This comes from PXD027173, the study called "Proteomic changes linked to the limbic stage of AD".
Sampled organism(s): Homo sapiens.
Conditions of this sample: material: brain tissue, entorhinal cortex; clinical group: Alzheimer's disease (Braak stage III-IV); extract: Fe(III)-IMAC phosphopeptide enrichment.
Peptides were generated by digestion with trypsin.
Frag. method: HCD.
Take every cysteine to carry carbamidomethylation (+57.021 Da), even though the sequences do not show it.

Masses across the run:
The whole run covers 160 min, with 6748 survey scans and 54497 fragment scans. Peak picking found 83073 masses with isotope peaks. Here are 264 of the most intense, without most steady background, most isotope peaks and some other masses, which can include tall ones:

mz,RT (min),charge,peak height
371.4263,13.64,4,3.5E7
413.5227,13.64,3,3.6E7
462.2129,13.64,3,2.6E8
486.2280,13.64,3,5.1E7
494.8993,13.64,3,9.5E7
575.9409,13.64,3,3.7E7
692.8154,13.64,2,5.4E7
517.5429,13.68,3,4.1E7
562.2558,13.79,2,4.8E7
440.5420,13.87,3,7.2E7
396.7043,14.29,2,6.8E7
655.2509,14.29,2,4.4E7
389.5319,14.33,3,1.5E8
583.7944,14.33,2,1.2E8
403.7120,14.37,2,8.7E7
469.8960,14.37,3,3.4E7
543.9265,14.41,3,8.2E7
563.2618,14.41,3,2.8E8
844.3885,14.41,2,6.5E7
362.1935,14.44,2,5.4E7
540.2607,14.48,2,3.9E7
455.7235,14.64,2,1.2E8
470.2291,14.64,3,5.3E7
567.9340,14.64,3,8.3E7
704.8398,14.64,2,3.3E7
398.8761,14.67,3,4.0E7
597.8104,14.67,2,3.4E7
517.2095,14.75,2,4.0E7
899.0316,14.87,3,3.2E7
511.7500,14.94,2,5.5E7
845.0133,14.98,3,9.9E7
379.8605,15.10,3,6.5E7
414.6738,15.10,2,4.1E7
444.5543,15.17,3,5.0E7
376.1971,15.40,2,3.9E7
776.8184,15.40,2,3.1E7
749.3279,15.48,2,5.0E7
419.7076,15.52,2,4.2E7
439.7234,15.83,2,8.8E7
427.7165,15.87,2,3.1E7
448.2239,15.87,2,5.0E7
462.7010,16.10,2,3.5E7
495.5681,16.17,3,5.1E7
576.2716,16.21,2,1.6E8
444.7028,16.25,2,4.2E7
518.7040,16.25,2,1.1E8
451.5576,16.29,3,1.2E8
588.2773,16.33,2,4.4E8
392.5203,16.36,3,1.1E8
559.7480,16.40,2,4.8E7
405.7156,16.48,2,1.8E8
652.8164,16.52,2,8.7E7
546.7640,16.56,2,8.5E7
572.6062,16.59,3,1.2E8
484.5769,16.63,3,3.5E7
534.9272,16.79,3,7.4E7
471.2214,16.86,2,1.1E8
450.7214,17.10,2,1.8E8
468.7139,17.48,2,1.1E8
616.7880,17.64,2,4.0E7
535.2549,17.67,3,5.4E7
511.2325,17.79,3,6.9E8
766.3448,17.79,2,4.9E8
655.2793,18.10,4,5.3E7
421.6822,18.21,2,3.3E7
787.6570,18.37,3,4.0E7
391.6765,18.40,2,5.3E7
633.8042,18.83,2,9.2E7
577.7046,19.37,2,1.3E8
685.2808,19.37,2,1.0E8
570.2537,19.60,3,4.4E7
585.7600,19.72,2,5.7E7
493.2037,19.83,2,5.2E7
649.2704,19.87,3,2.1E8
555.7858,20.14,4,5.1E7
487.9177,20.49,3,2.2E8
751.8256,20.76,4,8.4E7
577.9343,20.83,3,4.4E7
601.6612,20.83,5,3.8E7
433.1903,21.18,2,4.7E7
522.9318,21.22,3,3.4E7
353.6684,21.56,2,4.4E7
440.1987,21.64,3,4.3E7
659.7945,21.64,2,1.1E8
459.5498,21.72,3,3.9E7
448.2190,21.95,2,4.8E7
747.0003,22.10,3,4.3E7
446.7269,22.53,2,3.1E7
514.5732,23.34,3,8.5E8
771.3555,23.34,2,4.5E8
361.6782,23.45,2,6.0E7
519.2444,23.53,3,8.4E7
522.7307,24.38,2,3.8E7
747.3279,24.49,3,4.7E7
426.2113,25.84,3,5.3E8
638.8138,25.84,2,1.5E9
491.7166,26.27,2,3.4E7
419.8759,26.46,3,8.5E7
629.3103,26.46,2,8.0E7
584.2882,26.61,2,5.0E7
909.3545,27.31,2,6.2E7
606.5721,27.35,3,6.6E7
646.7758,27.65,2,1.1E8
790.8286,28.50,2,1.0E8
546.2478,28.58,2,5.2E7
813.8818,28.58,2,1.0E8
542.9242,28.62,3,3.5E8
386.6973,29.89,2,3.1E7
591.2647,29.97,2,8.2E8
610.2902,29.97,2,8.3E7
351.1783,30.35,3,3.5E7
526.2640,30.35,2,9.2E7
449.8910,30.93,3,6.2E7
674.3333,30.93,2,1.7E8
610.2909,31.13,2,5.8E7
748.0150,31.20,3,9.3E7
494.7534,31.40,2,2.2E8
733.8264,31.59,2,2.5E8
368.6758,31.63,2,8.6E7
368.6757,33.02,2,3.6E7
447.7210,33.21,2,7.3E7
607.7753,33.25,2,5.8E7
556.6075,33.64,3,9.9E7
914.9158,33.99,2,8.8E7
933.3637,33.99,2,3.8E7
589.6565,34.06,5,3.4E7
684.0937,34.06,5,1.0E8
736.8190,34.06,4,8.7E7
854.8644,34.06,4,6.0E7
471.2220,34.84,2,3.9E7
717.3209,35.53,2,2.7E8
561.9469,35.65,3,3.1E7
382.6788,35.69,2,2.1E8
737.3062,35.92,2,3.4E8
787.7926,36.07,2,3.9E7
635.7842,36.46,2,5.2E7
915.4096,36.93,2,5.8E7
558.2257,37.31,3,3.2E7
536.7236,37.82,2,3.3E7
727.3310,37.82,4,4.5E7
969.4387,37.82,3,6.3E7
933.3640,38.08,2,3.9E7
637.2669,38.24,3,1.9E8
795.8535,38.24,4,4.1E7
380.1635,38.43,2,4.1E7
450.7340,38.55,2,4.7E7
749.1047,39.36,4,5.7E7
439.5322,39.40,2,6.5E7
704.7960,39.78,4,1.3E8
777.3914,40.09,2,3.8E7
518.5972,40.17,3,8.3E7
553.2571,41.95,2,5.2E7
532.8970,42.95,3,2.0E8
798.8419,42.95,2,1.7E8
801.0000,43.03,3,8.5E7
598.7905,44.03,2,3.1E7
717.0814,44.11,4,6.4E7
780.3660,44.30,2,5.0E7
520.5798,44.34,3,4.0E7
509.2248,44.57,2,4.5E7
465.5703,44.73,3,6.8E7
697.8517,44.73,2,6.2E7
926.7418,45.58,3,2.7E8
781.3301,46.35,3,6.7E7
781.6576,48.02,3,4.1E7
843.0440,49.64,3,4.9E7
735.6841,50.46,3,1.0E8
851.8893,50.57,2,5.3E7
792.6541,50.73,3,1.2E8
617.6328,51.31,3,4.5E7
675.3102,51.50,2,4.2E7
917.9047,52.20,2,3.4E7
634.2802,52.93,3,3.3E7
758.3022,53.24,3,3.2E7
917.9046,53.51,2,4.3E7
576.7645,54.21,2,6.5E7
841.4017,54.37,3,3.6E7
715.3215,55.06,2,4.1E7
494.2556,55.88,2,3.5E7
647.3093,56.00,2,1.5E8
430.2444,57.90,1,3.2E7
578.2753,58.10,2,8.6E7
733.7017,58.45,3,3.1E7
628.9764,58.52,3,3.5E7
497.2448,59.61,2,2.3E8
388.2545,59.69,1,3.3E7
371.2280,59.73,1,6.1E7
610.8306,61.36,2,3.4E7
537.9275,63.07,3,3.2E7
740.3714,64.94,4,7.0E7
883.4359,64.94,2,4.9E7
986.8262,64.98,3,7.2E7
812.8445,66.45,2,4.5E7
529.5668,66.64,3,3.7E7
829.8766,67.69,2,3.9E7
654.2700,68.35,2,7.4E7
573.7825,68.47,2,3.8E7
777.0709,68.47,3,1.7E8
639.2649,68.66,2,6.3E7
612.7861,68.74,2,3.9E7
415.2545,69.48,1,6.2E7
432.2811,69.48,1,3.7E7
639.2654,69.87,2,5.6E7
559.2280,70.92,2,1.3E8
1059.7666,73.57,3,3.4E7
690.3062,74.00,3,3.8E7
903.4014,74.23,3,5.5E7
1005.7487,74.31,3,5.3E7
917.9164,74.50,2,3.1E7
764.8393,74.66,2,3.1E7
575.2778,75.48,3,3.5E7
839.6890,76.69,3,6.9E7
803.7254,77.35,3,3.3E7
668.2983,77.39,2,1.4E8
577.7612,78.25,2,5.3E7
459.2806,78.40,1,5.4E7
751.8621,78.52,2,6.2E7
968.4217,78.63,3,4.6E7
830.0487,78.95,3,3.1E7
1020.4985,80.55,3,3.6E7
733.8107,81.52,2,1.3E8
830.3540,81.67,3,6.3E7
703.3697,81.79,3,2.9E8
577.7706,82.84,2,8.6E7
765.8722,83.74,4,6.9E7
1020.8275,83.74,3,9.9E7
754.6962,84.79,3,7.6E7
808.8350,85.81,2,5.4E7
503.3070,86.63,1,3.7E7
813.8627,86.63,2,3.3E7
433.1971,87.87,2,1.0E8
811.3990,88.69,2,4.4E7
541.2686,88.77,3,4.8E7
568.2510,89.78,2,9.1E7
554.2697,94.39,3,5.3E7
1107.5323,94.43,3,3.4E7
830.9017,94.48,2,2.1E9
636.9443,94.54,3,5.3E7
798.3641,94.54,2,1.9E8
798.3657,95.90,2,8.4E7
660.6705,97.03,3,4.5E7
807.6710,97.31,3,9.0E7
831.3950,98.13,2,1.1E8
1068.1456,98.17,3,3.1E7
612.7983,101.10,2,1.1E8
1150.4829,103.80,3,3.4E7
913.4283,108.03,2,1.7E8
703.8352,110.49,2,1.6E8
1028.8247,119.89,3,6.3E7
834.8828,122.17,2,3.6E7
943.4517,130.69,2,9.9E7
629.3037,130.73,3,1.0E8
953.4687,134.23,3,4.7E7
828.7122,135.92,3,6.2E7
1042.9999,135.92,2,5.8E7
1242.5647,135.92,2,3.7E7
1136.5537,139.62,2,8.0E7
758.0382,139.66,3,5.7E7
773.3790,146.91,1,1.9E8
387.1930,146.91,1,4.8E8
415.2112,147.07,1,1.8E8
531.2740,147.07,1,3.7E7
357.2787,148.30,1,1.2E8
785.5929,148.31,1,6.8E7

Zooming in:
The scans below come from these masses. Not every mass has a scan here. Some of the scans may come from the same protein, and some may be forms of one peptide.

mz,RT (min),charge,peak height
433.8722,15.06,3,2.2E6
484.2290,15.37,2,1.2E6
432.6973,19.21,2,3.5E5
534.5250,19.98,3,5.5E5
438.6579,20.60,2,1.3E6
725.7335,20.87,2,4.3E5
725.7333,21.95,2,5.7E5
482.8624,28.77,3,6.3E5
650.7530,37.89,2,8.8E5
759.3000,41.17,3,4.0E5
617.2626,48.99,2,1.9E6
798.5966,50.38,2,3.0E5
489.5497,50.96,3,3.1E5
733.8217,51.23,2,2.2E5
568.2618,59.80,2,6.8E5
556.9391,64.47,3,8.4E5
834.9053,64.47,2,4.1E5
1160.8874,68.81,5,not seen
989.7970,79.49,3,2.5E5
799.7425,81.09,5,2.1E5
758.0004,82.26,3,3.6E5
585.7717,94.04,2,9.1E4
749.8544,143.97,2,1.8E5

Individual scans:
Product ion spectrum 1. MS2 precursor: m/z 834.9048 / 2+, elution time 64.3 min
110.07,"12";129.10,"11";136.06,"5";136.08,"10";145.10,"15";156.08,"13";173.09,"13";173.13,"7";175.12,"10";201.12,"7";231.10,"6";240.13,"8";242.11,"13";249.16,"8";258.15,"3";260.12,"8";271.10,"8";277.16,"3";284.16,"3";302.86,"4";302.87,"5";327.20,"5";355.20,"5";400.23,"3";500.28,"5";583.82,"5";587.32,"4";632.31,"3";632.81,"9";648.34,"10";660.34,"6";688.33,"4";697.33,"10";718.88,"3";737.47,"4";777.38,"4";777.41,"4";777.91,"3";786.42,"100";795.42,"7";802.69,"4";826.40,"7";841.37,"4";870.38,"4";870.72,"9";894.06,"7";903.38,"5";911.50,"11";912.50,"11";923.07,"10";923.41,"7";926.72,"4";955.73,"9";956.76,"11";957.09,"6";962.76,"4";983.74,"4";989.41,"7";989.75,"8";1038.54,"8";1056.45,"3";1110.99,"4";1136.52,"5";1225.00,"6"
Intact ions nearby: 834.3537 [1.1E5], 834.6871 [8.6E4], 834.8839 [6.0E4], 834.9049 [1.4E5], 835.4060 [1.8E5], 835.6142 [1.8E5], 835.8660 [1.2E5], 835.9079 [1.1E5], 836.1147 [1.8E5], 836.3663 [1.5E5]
Call: YIEKGS[Phospho]PLNSPLDR
Chance of being right: 90%
Ions assigned:
mz,ion
175.12,y1
500.28,y4
587.32,y5
911.50,y8
632.31,y11++
277.16,b2
660.34,b6-H3PO4
249.16,a2
136.08,imm. Y
912.50,y8 iso1

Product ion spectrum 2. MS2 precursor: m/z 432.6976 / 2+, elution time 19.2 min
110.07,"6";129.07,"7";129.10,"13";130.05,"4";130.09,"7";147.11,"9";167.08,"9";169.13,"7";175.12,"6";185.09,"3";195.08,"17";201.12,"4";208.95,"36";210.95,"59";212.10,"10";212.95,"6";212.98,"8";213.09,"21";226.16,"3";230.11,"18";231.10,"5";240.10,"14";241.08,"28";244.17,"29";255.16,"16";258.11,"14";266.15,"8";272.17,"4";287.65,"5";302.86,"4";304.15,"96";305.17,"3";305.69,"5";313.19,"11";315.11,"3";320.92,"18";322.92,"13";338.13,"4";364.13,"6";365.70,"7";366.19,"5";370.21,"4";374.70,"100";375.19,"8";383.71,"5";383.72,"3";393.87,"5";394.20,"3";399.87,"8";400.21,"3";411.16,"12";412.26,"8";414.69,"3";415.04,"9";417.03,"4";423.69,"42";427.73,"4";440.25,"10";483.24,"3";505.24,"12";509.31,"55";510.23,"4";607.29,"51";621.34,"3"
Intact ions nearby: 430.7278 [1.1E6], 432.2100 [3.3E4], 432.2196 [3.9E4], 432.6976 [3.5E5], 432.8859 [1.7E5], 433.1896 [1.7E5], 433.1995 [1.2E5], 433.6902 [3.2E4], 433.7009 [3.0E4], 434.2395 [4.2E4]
Call: QEPVS[Phospho]PK
Chance of being right: 99%
Ions assigned:
mz,ion
147.11,y1
244.17,y2
411.16,y3
510.23,y4
607.29,y5
304.15,y5++
258.11,b2
129.10,y1-H2O
130.09,y1-NH3
226.16,y2-H2O
313.19,y3-H3PO4
412.26,y4-H3PO4
509.31,y5-H3PO4
255.16,y5-H3PO4++
240.10,b2-H2O
241.08,b2-NH3
338.13,b3-NH3
230.11,a2
383.71,prec-H3PO4++
423.69,prec-H2O++
364.13,internal PVS[Phospho]

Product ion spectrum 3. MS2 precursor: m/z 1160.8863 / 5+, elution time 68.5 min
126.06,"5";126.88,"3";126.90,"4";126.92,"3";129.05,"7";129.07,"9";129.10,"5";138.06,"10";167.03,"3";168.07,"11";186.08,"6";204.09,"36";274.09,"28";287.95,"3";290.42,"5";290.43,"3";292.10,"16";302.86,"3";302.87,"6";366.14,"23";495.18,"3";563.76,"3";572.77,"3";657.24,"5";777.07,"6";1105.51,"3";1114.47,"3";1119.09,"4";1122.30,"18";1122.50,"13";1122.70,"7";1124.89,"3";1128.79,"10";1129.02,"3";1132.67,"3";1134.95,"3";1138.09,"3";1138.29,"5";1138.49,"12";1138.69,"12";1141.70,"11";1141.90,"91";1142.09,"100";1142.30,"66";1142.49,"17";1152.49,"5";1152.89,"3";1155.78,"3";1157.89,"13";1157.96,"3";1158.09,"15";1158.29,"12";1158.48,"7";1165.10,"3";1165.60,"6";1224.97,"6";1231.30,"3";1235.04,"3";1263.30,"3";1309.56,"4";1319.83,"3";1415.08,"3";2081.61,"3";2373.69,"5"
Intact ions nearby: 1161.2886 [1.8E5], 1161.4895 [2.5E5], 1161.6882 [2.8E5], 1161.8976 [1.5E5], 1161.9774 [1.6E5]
Call: unidentified

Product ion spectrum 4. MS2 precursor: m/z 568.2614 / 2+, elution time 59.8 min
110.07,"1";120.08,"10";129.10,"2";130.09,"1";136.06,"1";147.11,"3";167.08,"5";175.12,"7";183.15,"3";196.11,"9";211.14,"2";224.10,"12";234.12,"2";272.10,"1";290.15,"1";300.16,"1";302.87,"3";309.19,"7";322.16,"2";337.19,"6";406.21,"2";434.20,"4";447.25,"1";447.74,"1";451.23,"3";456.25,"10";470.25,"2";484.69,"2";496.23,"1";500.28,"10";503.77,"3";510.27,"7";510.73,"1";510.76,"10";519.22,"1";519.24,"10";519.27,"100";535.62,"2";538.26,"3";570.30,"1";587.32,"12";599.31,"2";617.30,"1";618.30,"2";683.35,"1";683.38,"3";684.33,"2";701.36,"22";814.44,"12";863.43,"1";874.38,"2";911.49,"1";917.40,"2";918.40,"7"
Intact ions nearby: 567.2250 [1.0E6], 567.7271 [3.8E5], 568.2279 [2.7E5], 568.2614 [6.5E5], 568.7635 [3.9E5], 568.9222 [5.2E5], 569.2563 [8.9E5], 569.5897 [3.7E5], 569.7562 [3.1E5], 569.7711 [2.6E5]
Against scan 1, this peptide measures about 533.29 Da lighter. Shared peaks include that scan's y1, y4, y5 and y8.
Call: GS[Phospho]PLNSPLDR
Chance of being right: 99%
Ions assigned:
mz,ion
175.12,y1
290.15,y2
500.28,y4
587.32,y5
701.36,y6
814.44,y7
911.49,y8
456.25,y8++
683.35,y6-H2O
684.33,y6-NH3
447.25,y8-H2O++
447.74,y8-NH3++
224.10,b3-H3PO4
337.19,b4-H3PO4
451.23,b5-H3PO4
538.26,b6-H3PO4
863.43,b9-H3PO4
519.27,prec-H3PO4++
183.15,internal PL-CO
211.14,internal PL

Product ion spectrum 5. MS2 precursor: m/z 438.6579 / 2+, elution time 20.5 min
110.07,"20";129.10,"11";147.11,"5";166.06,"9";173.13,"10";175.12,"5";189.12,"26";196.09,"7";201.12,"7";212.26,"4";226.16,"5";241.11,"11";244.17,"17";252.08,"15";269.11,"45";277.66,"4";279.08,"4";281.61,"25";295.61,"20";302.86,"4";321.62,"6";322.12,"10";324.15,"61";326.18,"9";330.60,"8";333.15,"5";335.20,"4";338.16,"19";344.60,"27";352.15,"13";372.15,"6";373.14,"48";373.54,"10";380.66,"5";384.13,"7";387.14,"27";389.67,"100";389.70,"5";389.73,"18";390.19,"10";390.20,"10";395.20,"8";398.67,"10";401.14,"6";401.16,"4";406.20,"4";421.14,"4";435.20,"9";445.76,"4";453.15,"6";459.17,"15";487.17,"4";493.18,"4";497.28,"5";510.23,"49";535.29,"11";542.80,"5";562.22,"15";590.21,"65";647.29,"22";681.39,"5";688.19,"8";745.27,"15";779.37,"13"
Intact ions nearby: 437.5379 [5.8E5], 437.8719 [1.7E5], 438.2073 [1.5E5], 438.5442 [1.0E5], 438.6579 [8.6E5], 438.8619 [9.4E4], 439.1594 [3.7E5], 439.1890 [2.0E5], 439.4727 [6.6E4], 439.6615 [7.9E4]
Call: MHDS[Phospho]HLG
Chance of being right: 99%
Ions assigned:
mz,ion
189.12,y2
326.18,y3
493.18,y4
745.27,y6
373.14,y6++
269.11,b2
384.13,b3
688.19,b5
344.60,b5++
401.14,b6++
395.20,y4-H3PO4
510.23,y5-H3PO4
647.29,y6-H3PO4
324.15,y6-H3PO4++
453.15,b4-H3PO4
590.21,b5-H3PO4
295.61,b5-H3PO4++
352.15,b6-H3PO4++
241.11,a2
389.67,prec-H3PO4++
110.07,imm. H

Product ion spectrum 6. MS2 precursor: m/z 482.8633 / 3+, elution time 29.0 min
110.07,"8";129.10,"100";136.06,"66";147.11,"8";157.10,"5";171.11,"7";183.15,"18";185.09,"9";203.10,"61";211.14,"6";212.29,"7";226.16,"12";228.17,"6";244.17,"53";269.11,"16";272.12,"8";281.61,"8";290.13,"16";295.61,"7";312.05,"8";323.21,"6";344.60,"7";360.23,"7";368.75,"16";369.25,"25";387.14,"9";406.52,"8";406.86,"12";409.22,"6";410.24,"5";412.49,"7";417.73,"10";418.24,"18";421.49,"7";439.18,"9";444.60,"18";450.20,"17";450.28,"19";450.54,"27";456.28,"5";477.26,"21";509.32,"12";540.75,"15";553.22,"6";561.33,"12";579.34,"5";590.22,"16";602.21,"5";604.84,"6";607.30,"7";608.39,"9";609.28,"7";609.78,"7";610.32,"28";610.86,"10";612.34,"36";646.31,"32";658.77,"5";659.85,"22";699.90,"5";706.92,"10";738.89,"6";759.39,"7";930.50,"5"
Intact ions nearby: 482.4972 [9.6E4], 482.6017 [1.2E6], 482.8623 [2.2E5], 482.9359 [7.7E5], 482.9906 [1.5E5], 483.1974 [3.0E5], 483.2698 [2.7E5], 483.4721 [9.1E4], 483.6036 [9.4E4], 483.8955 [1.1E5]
Against scan 5, the neutral mass is about 570.27 Da heavier. The peaks in common include that scan's b2 and b5++. Shifted by that mass: that scan's y2 to 759.39 (y7 here).
Call: MHDS[Phospho]HLGSEEPK
Chance of being right: 99%
Ions assigned:
mz,ion
147.11,y1
244.17,y2
646.31,y6
759.39,y7
439.18,y11+++
269.11,b2
344.60,b5++
602.21,b10++
129.10,y1-H2O
226.16,y2-H2O
540.75,y10-H3PO4++
609.28,y11-H3PO4++
590.22,b5-H3PO4
295.61,b5-H3PO4++
553.22,b10-H3PO4++
450.20,prec-H3PO4+++
110.07,imm. H
450.54,prec-H3PO4+++ iso1
609.78,y11-H3PO4++ iso1

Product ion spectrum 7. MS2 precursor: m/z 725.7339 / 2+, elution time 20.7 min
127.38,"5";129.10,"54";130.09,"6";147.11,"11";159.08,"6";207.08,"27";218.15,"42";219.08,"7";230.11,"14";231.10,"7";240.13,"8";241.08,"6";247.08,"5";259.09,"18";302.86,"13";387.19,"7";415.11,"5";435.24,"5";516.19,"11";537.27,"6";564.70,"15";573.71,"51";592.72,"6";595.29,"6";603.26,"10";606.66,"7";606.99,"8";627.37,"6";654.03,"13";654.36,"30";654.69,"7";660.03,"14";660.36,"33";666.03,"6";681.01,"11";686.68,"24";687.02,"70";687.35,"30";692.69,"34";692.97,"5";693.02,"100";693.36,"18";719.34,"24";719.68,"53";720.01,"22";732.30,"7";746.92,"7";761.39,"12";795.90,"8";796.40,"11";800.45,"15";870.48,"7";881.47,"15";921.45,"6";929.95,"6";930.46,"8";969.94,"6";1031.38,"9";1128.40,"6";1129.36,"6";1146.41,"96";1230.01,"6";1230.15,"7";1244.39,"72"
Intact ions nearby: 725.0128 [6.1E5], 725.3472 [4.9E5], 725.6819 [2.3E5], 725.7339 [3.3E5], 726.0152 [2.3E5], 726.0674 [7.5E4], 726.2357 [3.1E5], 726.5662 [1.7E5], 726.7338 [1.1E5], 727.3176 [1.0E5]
Call: KEESEES[Phospho]DDDMG
Chance of being right: 90%
Ions assigned:
mz,ion
207.08,y2
387.19,b3
603.26,b5
732.30,b6
1129.36,b9
1244.39,b10
240.13,b2-H2O
1031.38,b9-H3PO4
516.19,b9-H3PO4++
1146.41,b10-H3PO4
573.71,b10-H3PO4++

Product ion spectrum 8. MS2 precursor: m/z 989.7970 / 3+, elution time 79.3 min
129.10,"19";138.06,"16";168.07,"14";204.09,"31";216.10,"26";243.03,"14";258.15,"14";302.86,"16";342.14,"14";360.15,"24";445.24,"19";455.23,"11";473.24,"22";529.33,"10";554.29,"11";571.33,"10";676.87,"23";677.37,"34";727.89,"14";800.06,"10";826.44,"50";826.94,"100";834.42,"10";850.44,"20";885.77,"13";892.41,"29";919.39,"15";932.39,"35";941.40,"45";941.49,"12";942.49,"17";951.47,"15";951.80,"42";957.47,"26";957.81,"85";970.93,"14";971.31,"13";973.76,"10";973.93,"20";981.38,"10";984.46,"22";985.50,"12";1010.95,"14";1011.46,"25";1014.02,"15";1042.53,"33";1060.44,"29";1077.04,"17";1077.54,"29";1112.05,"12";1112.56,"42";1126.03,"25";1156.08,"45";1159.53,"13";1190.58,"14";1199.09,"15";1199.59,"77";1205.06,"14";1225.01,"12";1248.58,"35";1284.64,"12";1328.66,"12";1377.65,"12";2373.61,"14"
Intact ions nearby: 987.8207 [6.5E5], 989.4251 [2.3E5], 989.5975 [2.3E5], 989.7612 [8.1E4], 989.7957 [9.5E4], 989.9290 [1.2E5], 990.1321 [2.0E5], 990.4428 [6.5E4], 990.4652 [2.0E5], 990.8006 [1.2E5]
Call: TNSGISSAS[Phospho]GGSTEPTTPDSERPAQALLR
Chance of being right: 60%
Alternative assignments: TNSGISSASGGS[Phospho]TEPTTPDSERPAQALLR [25%]
These differ only in where the modification sits.
Ions assigned under the best match:
mz,ion
676.87,y12++
826.44,y15++
941.49,y17++
216.10,b2
360.15,b4
473.24,b5
1112.05,y22-H3PO4++
1199.09,y24-H3PO4++
342.14,b4-H2O
455.23,b5-H2O
445.24,a5
677.37,y12++ iso1

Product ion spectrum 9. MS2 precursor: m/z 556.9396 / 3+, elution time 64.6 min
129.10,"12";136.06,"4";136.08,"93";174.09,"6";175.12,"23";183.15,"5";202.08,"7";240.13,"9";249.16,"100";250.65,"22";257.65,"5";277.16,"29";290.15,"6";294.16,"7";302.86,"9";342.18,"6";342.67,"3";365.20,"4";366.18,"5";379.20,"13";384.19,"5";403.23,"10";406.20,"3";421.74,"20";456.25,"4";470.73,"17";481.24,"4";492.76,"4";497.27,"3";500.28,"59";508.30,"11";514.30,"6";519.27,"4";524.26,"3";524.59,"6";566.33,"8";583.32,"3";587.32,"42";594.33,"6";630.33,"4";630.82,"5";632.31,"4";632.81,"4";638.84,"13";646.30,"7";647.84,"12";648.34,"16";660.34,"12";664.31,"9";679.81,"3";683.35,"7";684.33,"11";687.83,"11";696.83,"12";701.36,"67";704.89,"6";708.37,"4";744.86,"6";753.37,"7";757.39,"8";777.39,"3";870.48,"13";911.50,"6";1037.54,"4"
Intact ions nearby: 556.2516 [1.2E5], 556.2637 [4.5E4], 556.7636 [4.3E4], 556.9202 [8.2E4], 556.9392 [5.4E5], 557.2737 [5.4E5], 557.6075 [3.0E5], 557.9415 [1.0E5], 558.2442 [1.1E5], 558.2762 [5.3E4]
Same neutral mass as scan 1, at another charge and at about the same time. Recurring here: that scan's b2, y1, y4, y5, y8 and y11++.
Call: YIEKGS[Phospho]PLNSPLDR
Chance of being right: 99%
Ions assigned:
mz,ion
175.12,y1
290.15,y2
403.23,y3
500.28,y4
250.65,y4++
587.32,y5
294.16,y5++
701.36,y6
911.50,y8
456.25,y8++
632.31,y11++
696.83,y12++
753.37,y13++
277.16,b2
406.20,b3
683.35,y6-H2O
684.33,y6-NH3
342.18,y6-H2O++
342.67,y6-NH3++
1037.54,y10-H3PO4
519.27,y10-H3PO4++
583.32,y11-H3PO4++
647.84,y12-H3PO4++
687.83,y12-H2O++
744.86,y13-NH3++
660.34,b6-H3PO4
757.39,b7-H3PO4
379.20,b7-H3PO4++
870.48,b8-H3PO4
492.76,b9-H3PO4++
249.16,a2
174.09,internal NS-CO
202.08,internal NS
136.08,imm. Y
632.81,y11++ iso1
648.34,y12-H3PO4++ iso1

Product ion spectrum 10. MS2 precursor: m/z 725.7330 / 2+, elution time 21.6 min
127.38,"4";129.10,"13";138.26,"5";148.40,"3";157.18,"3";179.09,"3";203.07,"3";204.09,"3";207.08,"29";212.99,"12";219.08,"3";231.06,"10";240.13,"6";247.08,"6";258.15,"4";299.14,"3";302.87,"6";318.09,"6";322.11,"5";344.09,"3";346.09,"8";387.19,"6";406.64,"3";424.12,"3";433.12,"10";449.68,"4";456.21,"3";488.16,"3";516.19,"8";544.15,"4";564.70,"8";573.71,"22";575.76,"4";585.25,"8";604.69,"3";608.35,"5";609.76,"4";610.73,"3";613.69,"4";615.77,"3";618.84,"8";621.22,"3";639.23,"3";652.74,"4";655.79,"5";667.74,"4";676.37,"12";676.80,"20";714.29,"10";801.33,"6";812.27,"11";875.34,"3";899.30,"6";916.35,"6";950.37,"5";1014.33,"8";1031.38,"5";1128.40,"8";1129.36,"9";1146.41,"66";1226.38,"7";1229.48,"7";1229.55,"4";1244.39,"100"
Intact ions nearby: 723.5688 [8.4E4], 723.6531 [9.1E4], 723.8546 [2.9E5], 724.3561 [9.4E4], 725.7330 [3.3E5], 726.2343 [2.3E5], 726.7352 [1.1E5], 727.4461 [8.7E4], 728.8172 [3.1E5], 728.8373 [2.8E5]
The same precursor as scan 7. A modification may sit on another residue here, which would move the fragments between the two sites. The peaks in common include that scan's b3, b9, b10 and y2.
Call: KEES[Phospho]EESDDDMG
Chance of being right: 99%
Ions assigned:
mz,ion
207.08,y2
322.11,y3
258.15,b2
387.19,b3
812.27,b6
406.64,b6++
899.30,b7
1014.33,b8
1129.36,b9
1244.39,b10
240.13,b2-H2O
456.21,b4-H3PO4
585.25,b5-H3PO4
714.29,b6-H3PO4
801.33,b7-H3PO4
916.35,b8-H3PO4
1031.38,b9-H3PO4
516.19,b9-H3PO4++
1146.41,b10-H3PO4
1226.38,b10-H2O
573.71,b10-H3PO4++
613.69,b10-H2O++
639.23,b11-H3PO4++
203.07,internal SD
219.08,internal DM-CO
231.06,internal DD
247.08,internal DM
318.09,internal SDD
346.09,internal DDD
433.12,internal SDDD

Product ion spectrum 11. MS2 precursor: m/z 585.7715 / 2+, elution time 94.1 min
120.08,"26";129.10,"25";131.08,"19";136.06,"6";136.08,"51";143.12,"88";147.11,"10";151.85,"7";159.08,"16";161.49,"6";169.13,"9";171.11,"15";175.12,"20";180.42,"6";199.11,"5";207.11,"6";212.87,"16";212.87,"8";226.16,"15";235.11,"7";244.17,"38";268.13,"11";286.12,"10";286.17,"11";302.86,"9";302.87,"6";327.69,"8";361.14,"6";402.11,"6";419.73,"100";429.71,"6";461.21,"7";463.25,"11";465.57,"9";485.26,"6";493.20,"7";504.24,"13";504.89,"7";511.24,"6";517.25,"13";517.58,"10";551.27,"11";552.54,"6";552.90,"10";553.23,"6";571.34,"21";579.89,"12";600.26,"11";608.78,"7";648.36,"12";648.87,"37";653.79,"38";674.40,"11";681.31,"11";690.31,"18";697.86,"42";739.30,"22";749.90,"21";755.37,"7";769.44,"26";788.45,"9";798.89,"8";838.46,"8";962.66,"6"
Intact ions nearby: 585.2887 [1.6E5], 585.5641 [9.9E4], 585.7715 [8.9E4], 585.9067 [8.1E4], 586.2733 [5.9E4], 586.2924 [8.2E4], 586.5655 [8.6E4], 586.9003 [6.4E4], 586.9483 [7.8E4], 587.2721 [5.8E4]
Call: FSS[Phospho]PTPLWR
Chance of being right: 99%
Ions assigned:
mz,ion
175.12,y1
571.34,y4
286.17,y4++
769.44,y6
235.11,b2
402.11,b3
327.69,y5-H2O++
838.46,y7-H3PO4
419.73,y7-H3PO4++
463.25,y8-H3PO4++
207.11,a2
120.08,imm. F

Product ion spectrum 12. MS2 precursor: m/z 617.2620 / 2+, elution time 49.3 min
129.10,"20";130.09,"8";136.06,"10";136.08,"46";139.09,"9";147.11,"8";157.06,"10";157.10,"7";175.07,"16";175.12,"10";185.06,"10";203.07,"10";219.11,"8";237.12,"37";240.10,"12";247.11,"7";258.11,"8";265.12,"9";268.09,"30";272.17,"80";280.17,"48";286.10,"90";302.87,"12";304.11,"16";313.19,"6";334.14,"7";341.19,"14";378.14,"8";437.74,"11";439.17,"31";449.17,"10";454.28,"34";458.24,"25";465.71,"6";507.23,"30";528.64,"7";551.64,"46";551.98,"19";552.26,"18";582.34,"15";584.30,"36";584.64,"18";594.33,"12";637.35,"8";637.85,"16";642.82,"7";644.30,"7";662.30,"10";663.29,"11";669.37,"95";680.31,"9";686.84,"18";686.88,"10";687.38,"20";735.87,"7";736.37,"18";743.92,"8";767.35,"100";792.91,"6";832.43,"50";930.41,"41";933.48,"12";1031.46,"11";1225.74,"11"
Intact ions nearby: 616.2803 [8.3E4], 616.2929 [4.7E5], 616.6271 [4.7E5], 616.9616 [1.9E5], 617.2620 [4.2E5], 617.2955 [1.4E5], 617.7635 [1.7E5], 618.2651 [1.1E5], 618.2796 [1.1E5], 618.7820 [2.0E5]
Call: DSTYSQLS[Phospho]PR
Chance of being right: 99%
Ions assigned:
mz,ion
175.12,y1
272.17,y2
439.17,y3
552.26,y4
680.31,y5
767.35,y6
930.41,y7
465.71,y7++
1031.46,y8
203.07,b2
304.11,b3
341.19,y3-H3PO4
454.28,y4-H3PO4
582.34,y5-H3PO4
662.30,y5-H2O
663.29,y5-NH3
669.37,y6-H3PO4
832.43,y7-H3PO4
933.48,y8-H3PO4
507.23,y8-H2O++
185.06,b2-H2O
286.10,b3-H2O
449.17,b4-H2O
175.07,a2
237.12,internal TY-CO
247.11,internal TY-H2O
265.12,internal TY
378.14,internal LS[Phospho]P
136.08,imm. Y

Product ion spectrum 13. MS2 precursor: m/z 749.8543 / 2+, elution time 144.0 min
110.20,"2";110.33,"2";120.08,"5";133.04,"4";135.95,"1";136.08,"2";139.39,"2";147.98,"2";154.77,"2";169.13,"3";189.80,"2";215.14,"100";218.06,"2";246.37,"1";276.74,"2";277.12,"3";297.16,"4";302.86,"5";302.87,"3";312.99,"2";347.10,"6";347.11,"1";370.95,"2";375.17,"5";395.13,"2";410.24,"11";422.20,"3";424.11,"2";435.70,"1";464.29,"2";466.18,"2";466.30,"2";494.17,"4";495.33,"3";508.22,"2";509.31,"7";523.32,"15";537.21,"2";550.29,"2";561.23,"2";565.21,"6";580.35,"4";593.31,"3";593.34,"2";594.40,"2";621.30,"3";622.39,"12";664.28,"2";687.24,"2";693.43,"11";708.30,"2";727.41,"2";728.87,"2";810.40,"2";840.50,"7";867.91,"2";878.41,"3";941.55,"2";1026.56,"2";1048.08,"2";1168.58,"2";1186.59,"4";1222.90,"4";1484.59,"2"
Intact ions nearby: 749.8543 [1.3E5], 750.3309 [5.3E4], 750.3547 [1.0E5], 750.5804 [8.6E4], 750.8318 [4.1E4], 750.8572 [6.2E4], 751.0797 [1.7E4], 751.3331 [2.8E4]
Call: LGGS[Phospho]LIVAFEGCPV
Chance of being right: 99%
Ions assigned:
mz,ion
215.14,y2
375.17,y3
561.23,y5
708.30,y6
878.41,y8
395.13,b4
508.22,b5
621.30,b6
297.16,b4-H3PO4
410.24,b5-H3PO4
523.32,b6-H3PO4
622.39,b7-H3PO4
693.43,b8-H3PO4
840.50,b9-H3PO4
1026.56,b11-H3PO4
1186.59,b12-H3PO4
593.31,a6
218.06,internal GC
277.12,internal FE
347.10,internal EGC
494.17,internal FEGC
120.08,imm. F
133.04,imm. C(cam)

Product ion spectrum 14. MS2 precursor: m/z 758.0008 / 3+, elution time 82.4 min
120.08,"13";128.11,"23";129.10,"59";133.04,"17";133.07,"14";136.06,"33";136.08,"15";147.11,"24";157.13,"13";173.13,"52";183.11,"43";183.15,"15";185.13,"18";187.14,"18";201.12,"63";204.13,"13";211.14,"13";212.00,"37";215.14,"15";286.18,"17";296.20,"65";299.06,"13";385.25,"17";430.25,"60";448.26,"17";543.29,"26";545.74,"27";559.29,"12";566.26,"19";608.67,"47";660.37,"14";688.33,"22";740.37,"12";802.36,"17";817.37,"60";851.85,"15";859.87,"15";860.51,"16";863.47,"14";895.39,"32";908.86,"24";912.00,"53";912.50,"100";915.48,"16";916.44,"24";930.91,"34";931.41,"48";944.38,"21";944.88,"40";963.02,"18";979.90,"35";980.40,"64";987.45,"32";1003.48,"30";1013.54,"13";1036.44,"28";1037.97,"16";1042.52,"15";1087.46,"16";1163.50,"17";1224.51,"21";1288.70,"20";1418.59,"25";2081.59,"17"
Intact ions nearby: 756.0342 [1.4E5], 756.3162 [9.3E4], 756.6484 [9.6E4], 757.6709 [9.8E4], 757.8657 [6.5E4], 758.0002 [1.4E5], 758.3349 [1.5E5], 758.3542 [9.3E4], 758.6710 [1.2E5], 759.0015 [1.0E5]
Call: VTLAAN[Deamidated]GKS[Phospho]ADCSVEEEPWK
Chance of being right: 90%
Ions assigned:
mz,ion
147.11,y1
430.25,y3
559.29,y4
688.33,y5
817.37,y6
916.44,y7
1003.48,y8
1163.50,y9
908.86,y15++
944.38,y16++
979.90,y17++
1036.44,y18++
201.12,b2
385.25,b4
129.10,y1-H2O
1418.59,y12-H3PO4
802.36,y14-H3PO4++
859.87,y15-H3PO4++
895.39,y16-H3PO4++
930.91,y17-H3PO4++
987.45,y18-H3PO4++
1037.97,y19-H3PO4++
183.11,b2-H2O
296.20,b3-H2O
173.13,a2
157.13,internal LA-CO
185.13,internal LA
187.14,internal TL-CO
215.14,internal TL
286.18,internal TLA
133.04,imm. C(cam)
931.41,y17-H3PO4++ iso1
944.88,y16++ iso1
980.40,y17++ iso1

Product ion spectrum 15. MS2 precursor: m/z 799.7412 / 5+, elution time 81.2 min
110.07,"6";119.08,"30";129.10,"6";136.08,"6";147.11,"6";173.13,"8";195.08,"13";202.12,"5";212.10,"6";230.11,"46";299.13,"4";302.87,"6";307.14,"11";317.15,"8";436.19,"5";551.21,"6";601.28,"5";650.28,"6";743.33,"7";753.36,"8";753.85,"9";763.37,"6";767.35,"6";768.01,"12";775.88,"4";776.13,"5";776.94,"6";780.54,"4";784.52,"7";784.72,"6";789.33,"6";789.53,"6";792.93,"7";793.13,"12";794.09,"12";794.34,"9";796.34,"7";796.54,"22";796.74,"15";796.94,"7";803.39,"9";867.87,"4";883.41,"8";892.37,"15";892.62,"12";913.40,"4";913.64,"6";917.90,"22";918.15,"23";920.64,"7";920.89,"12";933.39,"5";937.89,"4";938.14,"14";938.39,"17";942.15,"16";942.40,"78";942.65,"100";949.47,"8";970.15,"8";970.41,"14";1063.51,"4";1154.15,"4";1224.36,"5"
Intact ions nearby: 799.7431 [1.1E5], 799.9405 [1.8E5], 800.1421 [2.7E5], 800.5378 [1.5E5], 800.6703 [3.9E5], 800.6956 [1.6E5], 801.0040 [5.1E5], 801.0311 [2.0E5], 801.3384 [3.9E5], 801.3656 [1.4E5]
Call: TQSIYDDMKNHRES[Phospho]NSNQCVYAAHN[Deamidated]SVIVDECK picked at isotope +1
Chance of being right: 25%
Alternative assignments: TQSIYDDMKNHRES[Phospho]N[Deamidated]SNQCVYAAHNSVIVDECK picked at isotope +1 [15%]; TQSIYDDMKNHRES[Phospho]NSN[Deamidated]QCVYAAHNSVIVDECK picked at isotope +1 [15%]; TQSIYDDMKN[Deamidated]HRES[Phospho]NSNQCVYAAHNSVIVDECK picked at isotope +1 [15%]
Ions assigned under the best match:
mz,ion
147.11,y1
307.14,y2
436.19,y3
551.21,y4
650.28,y5
763.37,y6
949.47,y8
601.28,y10++
753.85,y13++
803.39,y14++
883.41,y15++
933.39,y23+++
230.11,b2
317.15,b3
129.10,y1-H2O
212.10,b2-H2O
299.13,b3-H2O
202.12,a2
110.07,imm. H
136.08,imm. Y

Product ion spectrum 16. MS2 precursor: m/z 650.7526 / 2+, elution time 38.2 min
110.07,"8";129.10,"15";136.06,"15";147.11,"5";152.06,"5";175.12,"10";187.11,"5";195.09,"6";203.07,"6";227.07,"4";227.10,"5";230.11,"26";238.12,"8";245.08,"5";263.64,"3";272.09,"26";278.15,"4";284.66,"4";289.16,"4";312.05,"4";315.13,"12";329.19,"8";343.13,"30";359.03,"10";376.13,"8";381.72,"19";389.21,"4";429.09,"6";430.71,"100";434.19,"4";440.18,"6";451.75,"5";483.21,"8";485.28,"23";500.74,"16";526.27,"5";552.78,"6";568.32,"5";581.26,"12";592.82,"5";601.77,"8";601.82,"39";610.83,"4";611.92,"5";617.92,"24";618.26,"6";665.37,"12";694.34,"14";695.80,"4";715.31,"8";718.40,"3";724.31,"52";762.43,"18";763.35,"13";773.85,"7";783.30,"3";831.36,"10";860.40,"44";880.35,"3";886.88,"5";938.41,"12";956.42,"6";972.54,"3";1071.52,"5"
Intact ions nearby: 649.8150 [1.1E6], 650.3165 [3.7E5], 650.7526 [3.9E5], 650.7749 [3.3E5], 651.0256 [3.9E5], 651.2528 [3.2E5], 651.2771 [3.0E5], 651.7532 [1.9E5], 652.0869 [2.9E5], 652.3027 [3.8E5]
Call: SDS[Phospho]APPT[Phospho]PVNR
Chance of being right: 98%
Ions assigned:
mz,ion
175.12,y1
289.16,y2
485.28,y4
763.35,y6
860.40,y7
430.71,y7++
203.07,b2
568.32,y5-H3PO4
284.66,y5-H3PO4++
665.37,y6-H3PO4
762.43,y7-H3PO4
381.72,y7-H3PO4++
500.74,y9-H3PO4++
272.09,b3-H3PO4
343.13,b4-H3PO4
440.18,b5-H3PO4
601.77,prec-H3PO4++
376.13,internal PPT[Phospho]

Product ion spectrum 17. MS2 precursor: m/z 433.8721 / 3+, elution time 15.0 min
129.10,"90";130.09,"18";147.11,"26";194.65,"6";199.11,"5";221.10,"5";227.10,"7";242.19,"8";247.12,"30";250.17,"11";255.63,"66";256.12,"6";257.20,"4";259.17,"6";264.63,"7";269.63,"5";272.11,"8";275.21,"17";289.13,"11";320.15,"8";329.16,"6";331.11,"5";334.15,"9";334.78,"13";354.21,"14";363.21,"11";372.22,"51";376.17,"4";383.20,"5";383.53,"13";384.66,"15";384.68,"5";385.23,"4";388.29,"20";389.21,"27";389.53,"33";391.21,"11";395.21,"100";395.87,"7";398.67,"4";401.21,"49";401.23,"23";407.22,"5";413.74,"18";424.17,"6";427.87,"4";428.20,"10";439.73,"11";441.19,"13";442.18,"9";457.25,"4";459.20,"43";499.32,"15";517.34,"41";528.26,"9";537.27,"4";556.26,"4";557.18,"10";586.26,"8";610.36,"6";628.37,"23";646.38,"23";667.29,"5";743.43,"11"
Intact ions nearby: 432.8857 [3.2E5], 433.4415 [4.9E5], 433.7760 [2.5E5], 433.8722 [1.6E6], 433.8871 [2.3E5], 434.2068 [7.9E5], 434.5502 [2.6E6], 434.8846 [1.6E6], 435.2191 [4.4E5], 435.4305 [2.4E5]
Call: KCST[Phospho]PEEIKK
Chance of being right: 95%
Alternative assignments: KCS[Phospho]TPEEIKK [5%]
These differ only in where the modification sits.
Ions assigned under the best match:
mz,ion
147.11,y1
275.21,y2
388.29,y3
194.65,y3++
517.34,y4
259.17,y4++
646.38,y5
743.43,y6
372.22,y6++
586.26,y9++
289.13,b2
376.17,b3
557.18,b4
129.10,y1-H2O
130.09,y1-NH3
257.20,y2-H2O
499.32,y4-H2O
250.17,y4-H2O++
628.37,y5-H2O
363.21,y6-H2O++
413.74,y7-H3PO4++
457.25,y8-H3PO4++
537.27,y9-H3PO4++
272.11,b2-NH3
459.20,b4-H3PO4
556.26,b5-H3PO4
528.26,b9-H3PO4++
401.21,prec-H3PO4+++
427.87,prec-H2O+++
428.20,prec-NH3+++
199.11,internal PE-CO
227.10,internal PE
242.19,internal IK

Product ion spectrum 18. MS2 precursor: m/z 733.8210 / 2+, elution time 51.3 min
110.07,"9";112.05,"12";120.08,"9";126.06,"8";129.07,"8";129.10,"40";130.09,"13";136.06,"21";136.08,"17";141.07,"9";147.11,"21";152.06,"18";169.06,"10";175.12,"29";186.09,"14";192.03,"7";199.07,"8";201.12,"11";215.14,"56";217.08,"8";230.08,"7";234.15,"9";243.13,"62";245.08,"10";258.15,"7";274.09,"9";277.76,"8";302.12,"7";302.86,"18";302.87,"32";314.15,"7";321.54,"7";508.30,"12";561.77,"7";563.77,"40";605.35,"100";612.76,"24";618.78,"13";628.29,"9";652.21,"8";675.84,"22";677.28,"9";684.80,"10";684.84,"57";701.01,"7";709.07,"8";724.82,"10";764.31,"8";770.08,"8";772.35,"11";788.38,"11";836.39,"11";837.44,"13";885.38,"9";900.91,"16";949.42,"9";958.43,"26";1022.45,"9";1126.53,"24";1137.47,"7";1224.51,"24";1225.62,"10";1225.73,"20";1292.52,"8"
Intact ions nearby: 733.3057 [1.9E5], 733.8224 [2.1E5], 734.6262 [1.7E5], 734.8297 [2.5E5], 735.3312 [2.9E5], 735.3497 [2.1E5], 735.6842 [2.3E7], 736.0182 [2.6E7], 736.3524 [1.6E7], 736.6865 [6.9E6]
Call: LESDSYS[Phospho]PPHVR
Chance of being right: 99%
Ions assigned:
mz,ion
175.12,y1
508.30,y4
605.35,y5
772.35,y6
1022.45,y8
1137.47,y9
1224.51,y10
612.76,y10++
677.28,y11++
243.13,b2
1292.52,b11
837.44,y7-H3PO4
1126.53,y10-H3PO4
563.77,y10-H3PO4++
628.29,y11-H3PO4++
764.31,b7-H3PO4
958.43,b9-H3PO4
215.14,a2
684.84,prec-H3PO4++
724.82,prec-H2O++
199.07,internal ES-H2O
217.08,internal ES
110.07,imm. H
136.08,imm. Y

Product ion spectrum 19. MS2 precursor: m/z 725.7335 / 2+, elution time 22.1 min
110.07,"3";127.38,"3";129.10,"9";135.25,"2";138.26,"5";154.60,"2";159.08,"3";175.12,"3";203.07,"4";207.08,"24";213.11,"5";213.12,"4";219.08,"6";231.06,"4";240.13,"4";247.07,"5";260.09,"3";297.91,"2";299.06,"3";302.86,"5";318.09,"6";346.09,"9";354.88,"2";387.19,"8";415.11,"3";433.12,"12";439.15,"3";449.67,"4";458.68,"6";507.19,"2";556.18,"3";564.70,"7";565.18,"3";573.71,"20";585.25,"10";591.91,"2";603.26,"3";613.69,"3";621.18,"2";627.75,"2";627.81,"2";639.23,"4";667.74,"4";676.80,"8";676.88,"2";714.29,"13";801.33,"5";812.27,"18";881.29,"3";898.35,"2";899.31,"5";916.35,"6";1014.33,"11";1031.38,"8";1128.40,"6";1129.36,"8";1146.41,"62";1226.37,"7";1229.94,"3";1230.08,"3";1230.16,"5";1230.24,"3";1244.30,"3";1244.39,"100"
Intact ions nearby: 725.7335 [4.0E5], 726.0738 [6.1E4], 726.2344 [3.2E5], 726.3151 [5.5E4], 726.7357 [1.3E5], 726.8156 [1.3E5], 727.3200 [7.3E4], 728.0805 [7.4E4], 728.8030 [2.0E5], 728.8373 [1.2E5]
The same precursor as scan 7. A modification may sit on another residue here, which would move the fragments between the two sites. Recurring here: that scan's b3, b9, b10 and y2.
Call: KEES[Phospho]EESDDDMG
Chance of being right: 98%
Ions assigned:
mz,ion
207.08,y2
387.19,b3
812.27,b6
899.31,b7
1014.33,b8
1129.36,b9
565.18,b9++
1244.39,b10
621.18,y6-H2O
240.13,b2-H2O
585.25,b5-H3PO4
714.29,b6-H3PO4
801.33,b7-H3PO4
881.29,b7-H2O
916.35,b8-H3PO4
458.68,b8-H3PO4++
1031.38,b9-H3PO4
556.18,b9-H2O++
1146.41,b10-H3PO4
1226.37,b10-H2O
573.71,b10-H3PO4++
613.69,b10-H2O++
639.23,b11-H3PO4++
203.07,internal SD
219.08,internal DM-CO
231.06,internal DD
247.07,internal DM
318.09,internal SDD
346.09,internal DDD
433.12,internal SDDD

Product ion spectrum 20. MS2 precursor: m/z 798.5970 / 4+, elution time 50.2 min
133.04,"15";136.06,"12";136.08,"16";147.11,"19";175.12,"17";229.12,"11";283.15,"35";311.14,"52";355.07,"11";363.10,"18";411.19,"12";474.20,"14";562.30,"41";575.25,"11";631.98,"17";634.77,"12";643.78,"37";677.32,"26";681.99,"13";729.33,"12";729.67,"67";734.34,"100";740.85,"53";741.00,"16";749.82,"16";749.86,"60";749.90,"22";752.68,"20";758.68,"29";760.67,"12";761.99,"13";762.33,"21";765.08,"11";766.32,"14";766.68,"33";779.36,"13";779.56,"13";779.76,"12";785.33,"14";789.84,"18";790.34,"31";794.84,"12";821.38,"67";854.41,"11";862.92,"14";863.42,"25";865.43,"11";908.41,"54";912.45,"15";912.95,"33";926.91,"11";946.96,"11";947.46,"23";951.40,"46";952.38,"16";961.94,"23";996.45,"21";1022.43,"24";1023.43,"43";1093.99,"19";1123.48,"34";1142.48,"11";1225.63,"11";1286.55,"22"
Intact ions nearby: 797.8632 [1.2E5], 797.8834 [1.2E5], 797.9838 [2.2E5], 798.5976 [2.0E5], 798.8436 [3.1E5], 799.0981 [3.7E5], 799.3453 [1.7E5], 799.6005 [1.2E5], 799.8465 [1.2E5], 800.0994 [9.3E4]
Call: [Acetyl]-AS[Phospho]PPHQQLLHHHSTEVSCDSSGDSNSVR
Chance of being right: 85%
Ions assigned:
mz,ion
175.12,y1
562.30,y5
677.32,y6
734.34,y7
821.38,y8
411.19,y8++
908.41,y9
1023.43,y10
1142.48,b19++
761.99,b19+++
862.92,b15-H3PO4++
912.45,b16-H3PO4++
363.10,internal SCD
133.04,imm. C(cam)
762.33,b19+++ iso1
863.42,b15-H3PO4++ iso1

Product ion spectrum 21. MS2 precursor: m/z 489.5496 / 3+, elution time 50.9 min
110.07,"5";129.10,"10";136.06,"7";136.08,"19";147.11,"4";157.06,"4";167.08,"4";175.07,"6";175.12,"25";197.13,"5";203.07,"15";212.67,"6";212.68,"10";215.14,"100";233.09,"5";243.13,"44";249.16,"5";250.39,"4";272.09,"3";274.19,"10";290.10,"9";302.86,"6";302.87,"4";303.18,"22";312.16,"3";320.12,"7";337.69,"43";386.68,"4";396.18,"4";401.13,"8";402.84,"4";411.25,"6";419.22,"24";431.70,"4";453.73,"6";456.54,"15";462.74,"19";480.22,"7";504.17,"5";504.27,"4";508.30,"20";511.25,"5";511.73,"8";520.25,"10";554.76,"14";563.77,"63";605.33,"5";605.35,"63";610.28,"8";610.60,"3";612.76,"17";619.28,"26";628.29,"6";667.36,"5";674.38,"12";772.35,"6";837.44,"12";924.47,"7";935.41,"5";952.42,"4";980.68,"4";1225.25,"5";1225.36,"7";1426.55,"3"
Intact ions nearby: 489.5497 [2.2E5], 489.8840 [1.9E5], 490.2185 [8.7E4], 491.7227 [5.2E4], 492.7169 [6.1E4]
Same neutral mass as scan 18, in a different charge state and at about the same time. The peaks in common include scan 18's b2, y1, y4, y5, y6 and y10++.
Call: LESDSYS[Phospho]PPHVR
Chance of being right: 99%
Ions assigned:
mz,ion
175.12,y1
274.19,y2
411.25,y3
508.30,y4
605.35,y5
303.18,y5++
772.35,y6
386.68,y6++
935.41,y7
511.73,y8++
612.76,y10++
243.13,b2
674.38,y6-H3PO4
337.69,y6-H3PO4++
837.44,y7-H3PO4
419.22,y7-H3PO4++
924.47,y8-H3PO4
462.74,y8-H3PO4++
520.25,y9-H3PO4++
563.77,y10-H3PO4++
628.29,y11-H3PO4++
312.16,b3-H2O
215.14,a2
175.07,internal SD-CO
203.07,internal SD
272.09,internal SDS-H2O
290.10,internal SDS
110.07,imm. H
136.08,imm. Y

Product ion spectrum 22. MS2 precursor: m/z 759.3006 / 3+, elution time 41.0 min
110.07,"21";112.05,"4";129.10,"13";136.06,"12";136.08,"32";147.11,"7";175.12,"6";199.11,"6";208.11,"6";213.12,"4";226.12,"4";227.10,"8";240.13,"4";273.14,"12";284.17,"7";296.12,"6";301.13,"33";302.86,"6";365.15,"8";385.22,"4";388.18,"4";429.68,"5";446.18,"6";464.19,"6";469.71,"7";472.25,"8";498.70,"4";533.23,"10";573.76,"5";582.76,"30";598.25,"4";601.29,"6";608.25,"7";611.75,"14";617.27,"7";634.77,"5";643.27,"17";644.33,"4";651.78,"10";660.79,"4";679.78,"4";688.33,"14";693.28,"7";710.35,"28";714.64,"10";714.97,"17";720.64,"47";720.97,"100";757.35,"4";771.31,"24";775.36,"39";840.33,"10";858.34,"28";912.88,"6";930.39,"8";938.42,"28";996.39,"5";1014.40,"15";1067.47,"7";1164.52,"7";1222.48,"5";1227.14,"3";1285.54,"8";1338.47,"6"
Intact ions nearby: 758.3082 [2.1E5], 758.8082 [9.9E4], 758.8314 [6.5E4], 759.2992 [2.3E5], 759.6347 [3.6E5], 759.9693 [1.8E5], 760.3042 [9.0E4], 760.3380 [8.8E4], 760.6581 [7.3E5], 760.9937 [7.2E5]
Call: HYYSGYSSS[Phospho]PEYSSESTHK
Chance of being right: 95%
Ions assigned:
mz,ion
147.11,y1
284.17,y2
385.22,y3
472.25,y4
601.29,y5
688.33,y6
775.36,y7
388.18,y7++
938.42,y8
469.71,y8++
1067.47,y9
1164.52,y10
582.76,y10++
301.13,b2
464.19,b3
608.25,b5
771.31,b6
858.34,b7
429.68,b7++
1338.47,b11
129.10,y1-H2O
757.35,y7-H2O
573.76,y10-H2O++
617.27,y11-H3PO4++
660.79,y12-H3PO4++
446.18,b3-H2O
840.33,b7-H2O
1014.40,b9-H3PO4
273.14,a2
199.11,internal PE-CO
227.10,internal PE
693.28,internal PEYSSE
110.07,imm. H
136.08,imm. Y

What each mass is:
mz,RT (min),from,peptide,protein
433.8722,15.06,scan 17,KCST[Phospho]PEEIKK (site uncertain),DSTN
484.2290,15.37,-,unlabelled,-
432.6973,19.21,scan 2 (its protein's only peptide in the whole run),QEPVS[Phospho]PK,NCOA2 (rests on one peptide)
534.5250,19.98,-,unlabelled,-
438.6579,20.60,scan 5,MHDS[Phospho]HLG,SLC1A2
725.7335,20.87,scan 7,KEESEES[Phospho]DDDMG,RPLP2 (or a close relative)
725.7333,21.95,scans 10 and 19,KEES[Phospho]EESDDDMG,RPLP2 (or a close relative)
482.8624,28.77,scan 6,MHDS[Phospho]HLGSEEPK,SLC1A2
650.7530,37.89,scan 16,SDS[Phospho]APPT[Phospho]PVNR,RALGAPB
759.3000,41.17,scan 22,HYYSGYSSS[Phospho]PEYSSESTHK,ELFN2
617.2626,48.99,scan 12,DSTYSQLS[Phospho]PR,ELFN2
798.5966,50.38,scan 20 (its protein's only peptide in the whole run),[Acetyl]-AS[Phospho]PPHQQLLHHHSTEVSCDSSGDSNSVR,ADCY9 (rests on one peptide)
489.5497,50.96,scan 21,LESDSYS[Phospho]PPHVR,RALGAPB
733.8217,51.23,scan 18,LESDSYS[Phospho]PPHVR,RALGAPB
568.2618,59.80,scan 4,GS[Phospho]PLNSPLDR,ELFN2
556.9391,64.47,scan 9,YIEKGS[Phospho]PLNSPLDR,ELFN2
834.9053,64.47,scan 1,YIEKGS[Phospho]PLNSPLDR,ELFN2
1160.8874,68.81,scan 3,unlabelled,-
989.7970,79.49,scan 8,TNSGISSAS[Phospho]GGSTEPTTPDSERPAQALLR (site uncertain),RALGAPB
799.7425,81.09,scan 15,TQSIYDDMKNHRES[Phospho]NSNQCVYAAHN[Deamidated]SVIVDECK picked at isotope +1 (only a guess),"SLC1A2, if the peptide is right"
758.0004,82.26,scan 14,VTLAAN[Deamidated]GKS[Phospho]ADCSVEEEPWK,SLC1A2
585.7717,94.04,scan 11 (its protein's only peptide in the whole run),FSS[Phospho]PTPLWR,ADCK5 (rests on one peptide)
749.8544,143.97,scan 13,LGGS[Phospho]LIVAFEGCPV,DSTN

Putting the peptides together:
- Scans 1, 4, 9, 12 and 22: 4 peptides of Protein phosphatase 1 regulatory subunit 29 (ELFN2, Q5R3F8). These scans cover residues 663-676 and 740-768 of its 820 residues.
- Scans 5, 6 and 14: 3 peptides of Excitatory amino acid transporter 2 (SLC1A2, P43004). These scans cover residues 18-29 and 552-571 of its 574 residues. Scan 15 may belong here too.
- Scans 8, 16, 18 and 21: 3 peptides of Ral GTPase-activating protein subunit beta (RALGAPB, Q86X10). These scans cover residues 357-367, 718-746 and 1447-1458 of its 1494 residues.
- Scans 13 and 17: 2 peptides of Destrin (DSTN, P60981). These scans cover residues 22-31 and 152-165 of its 165 residues.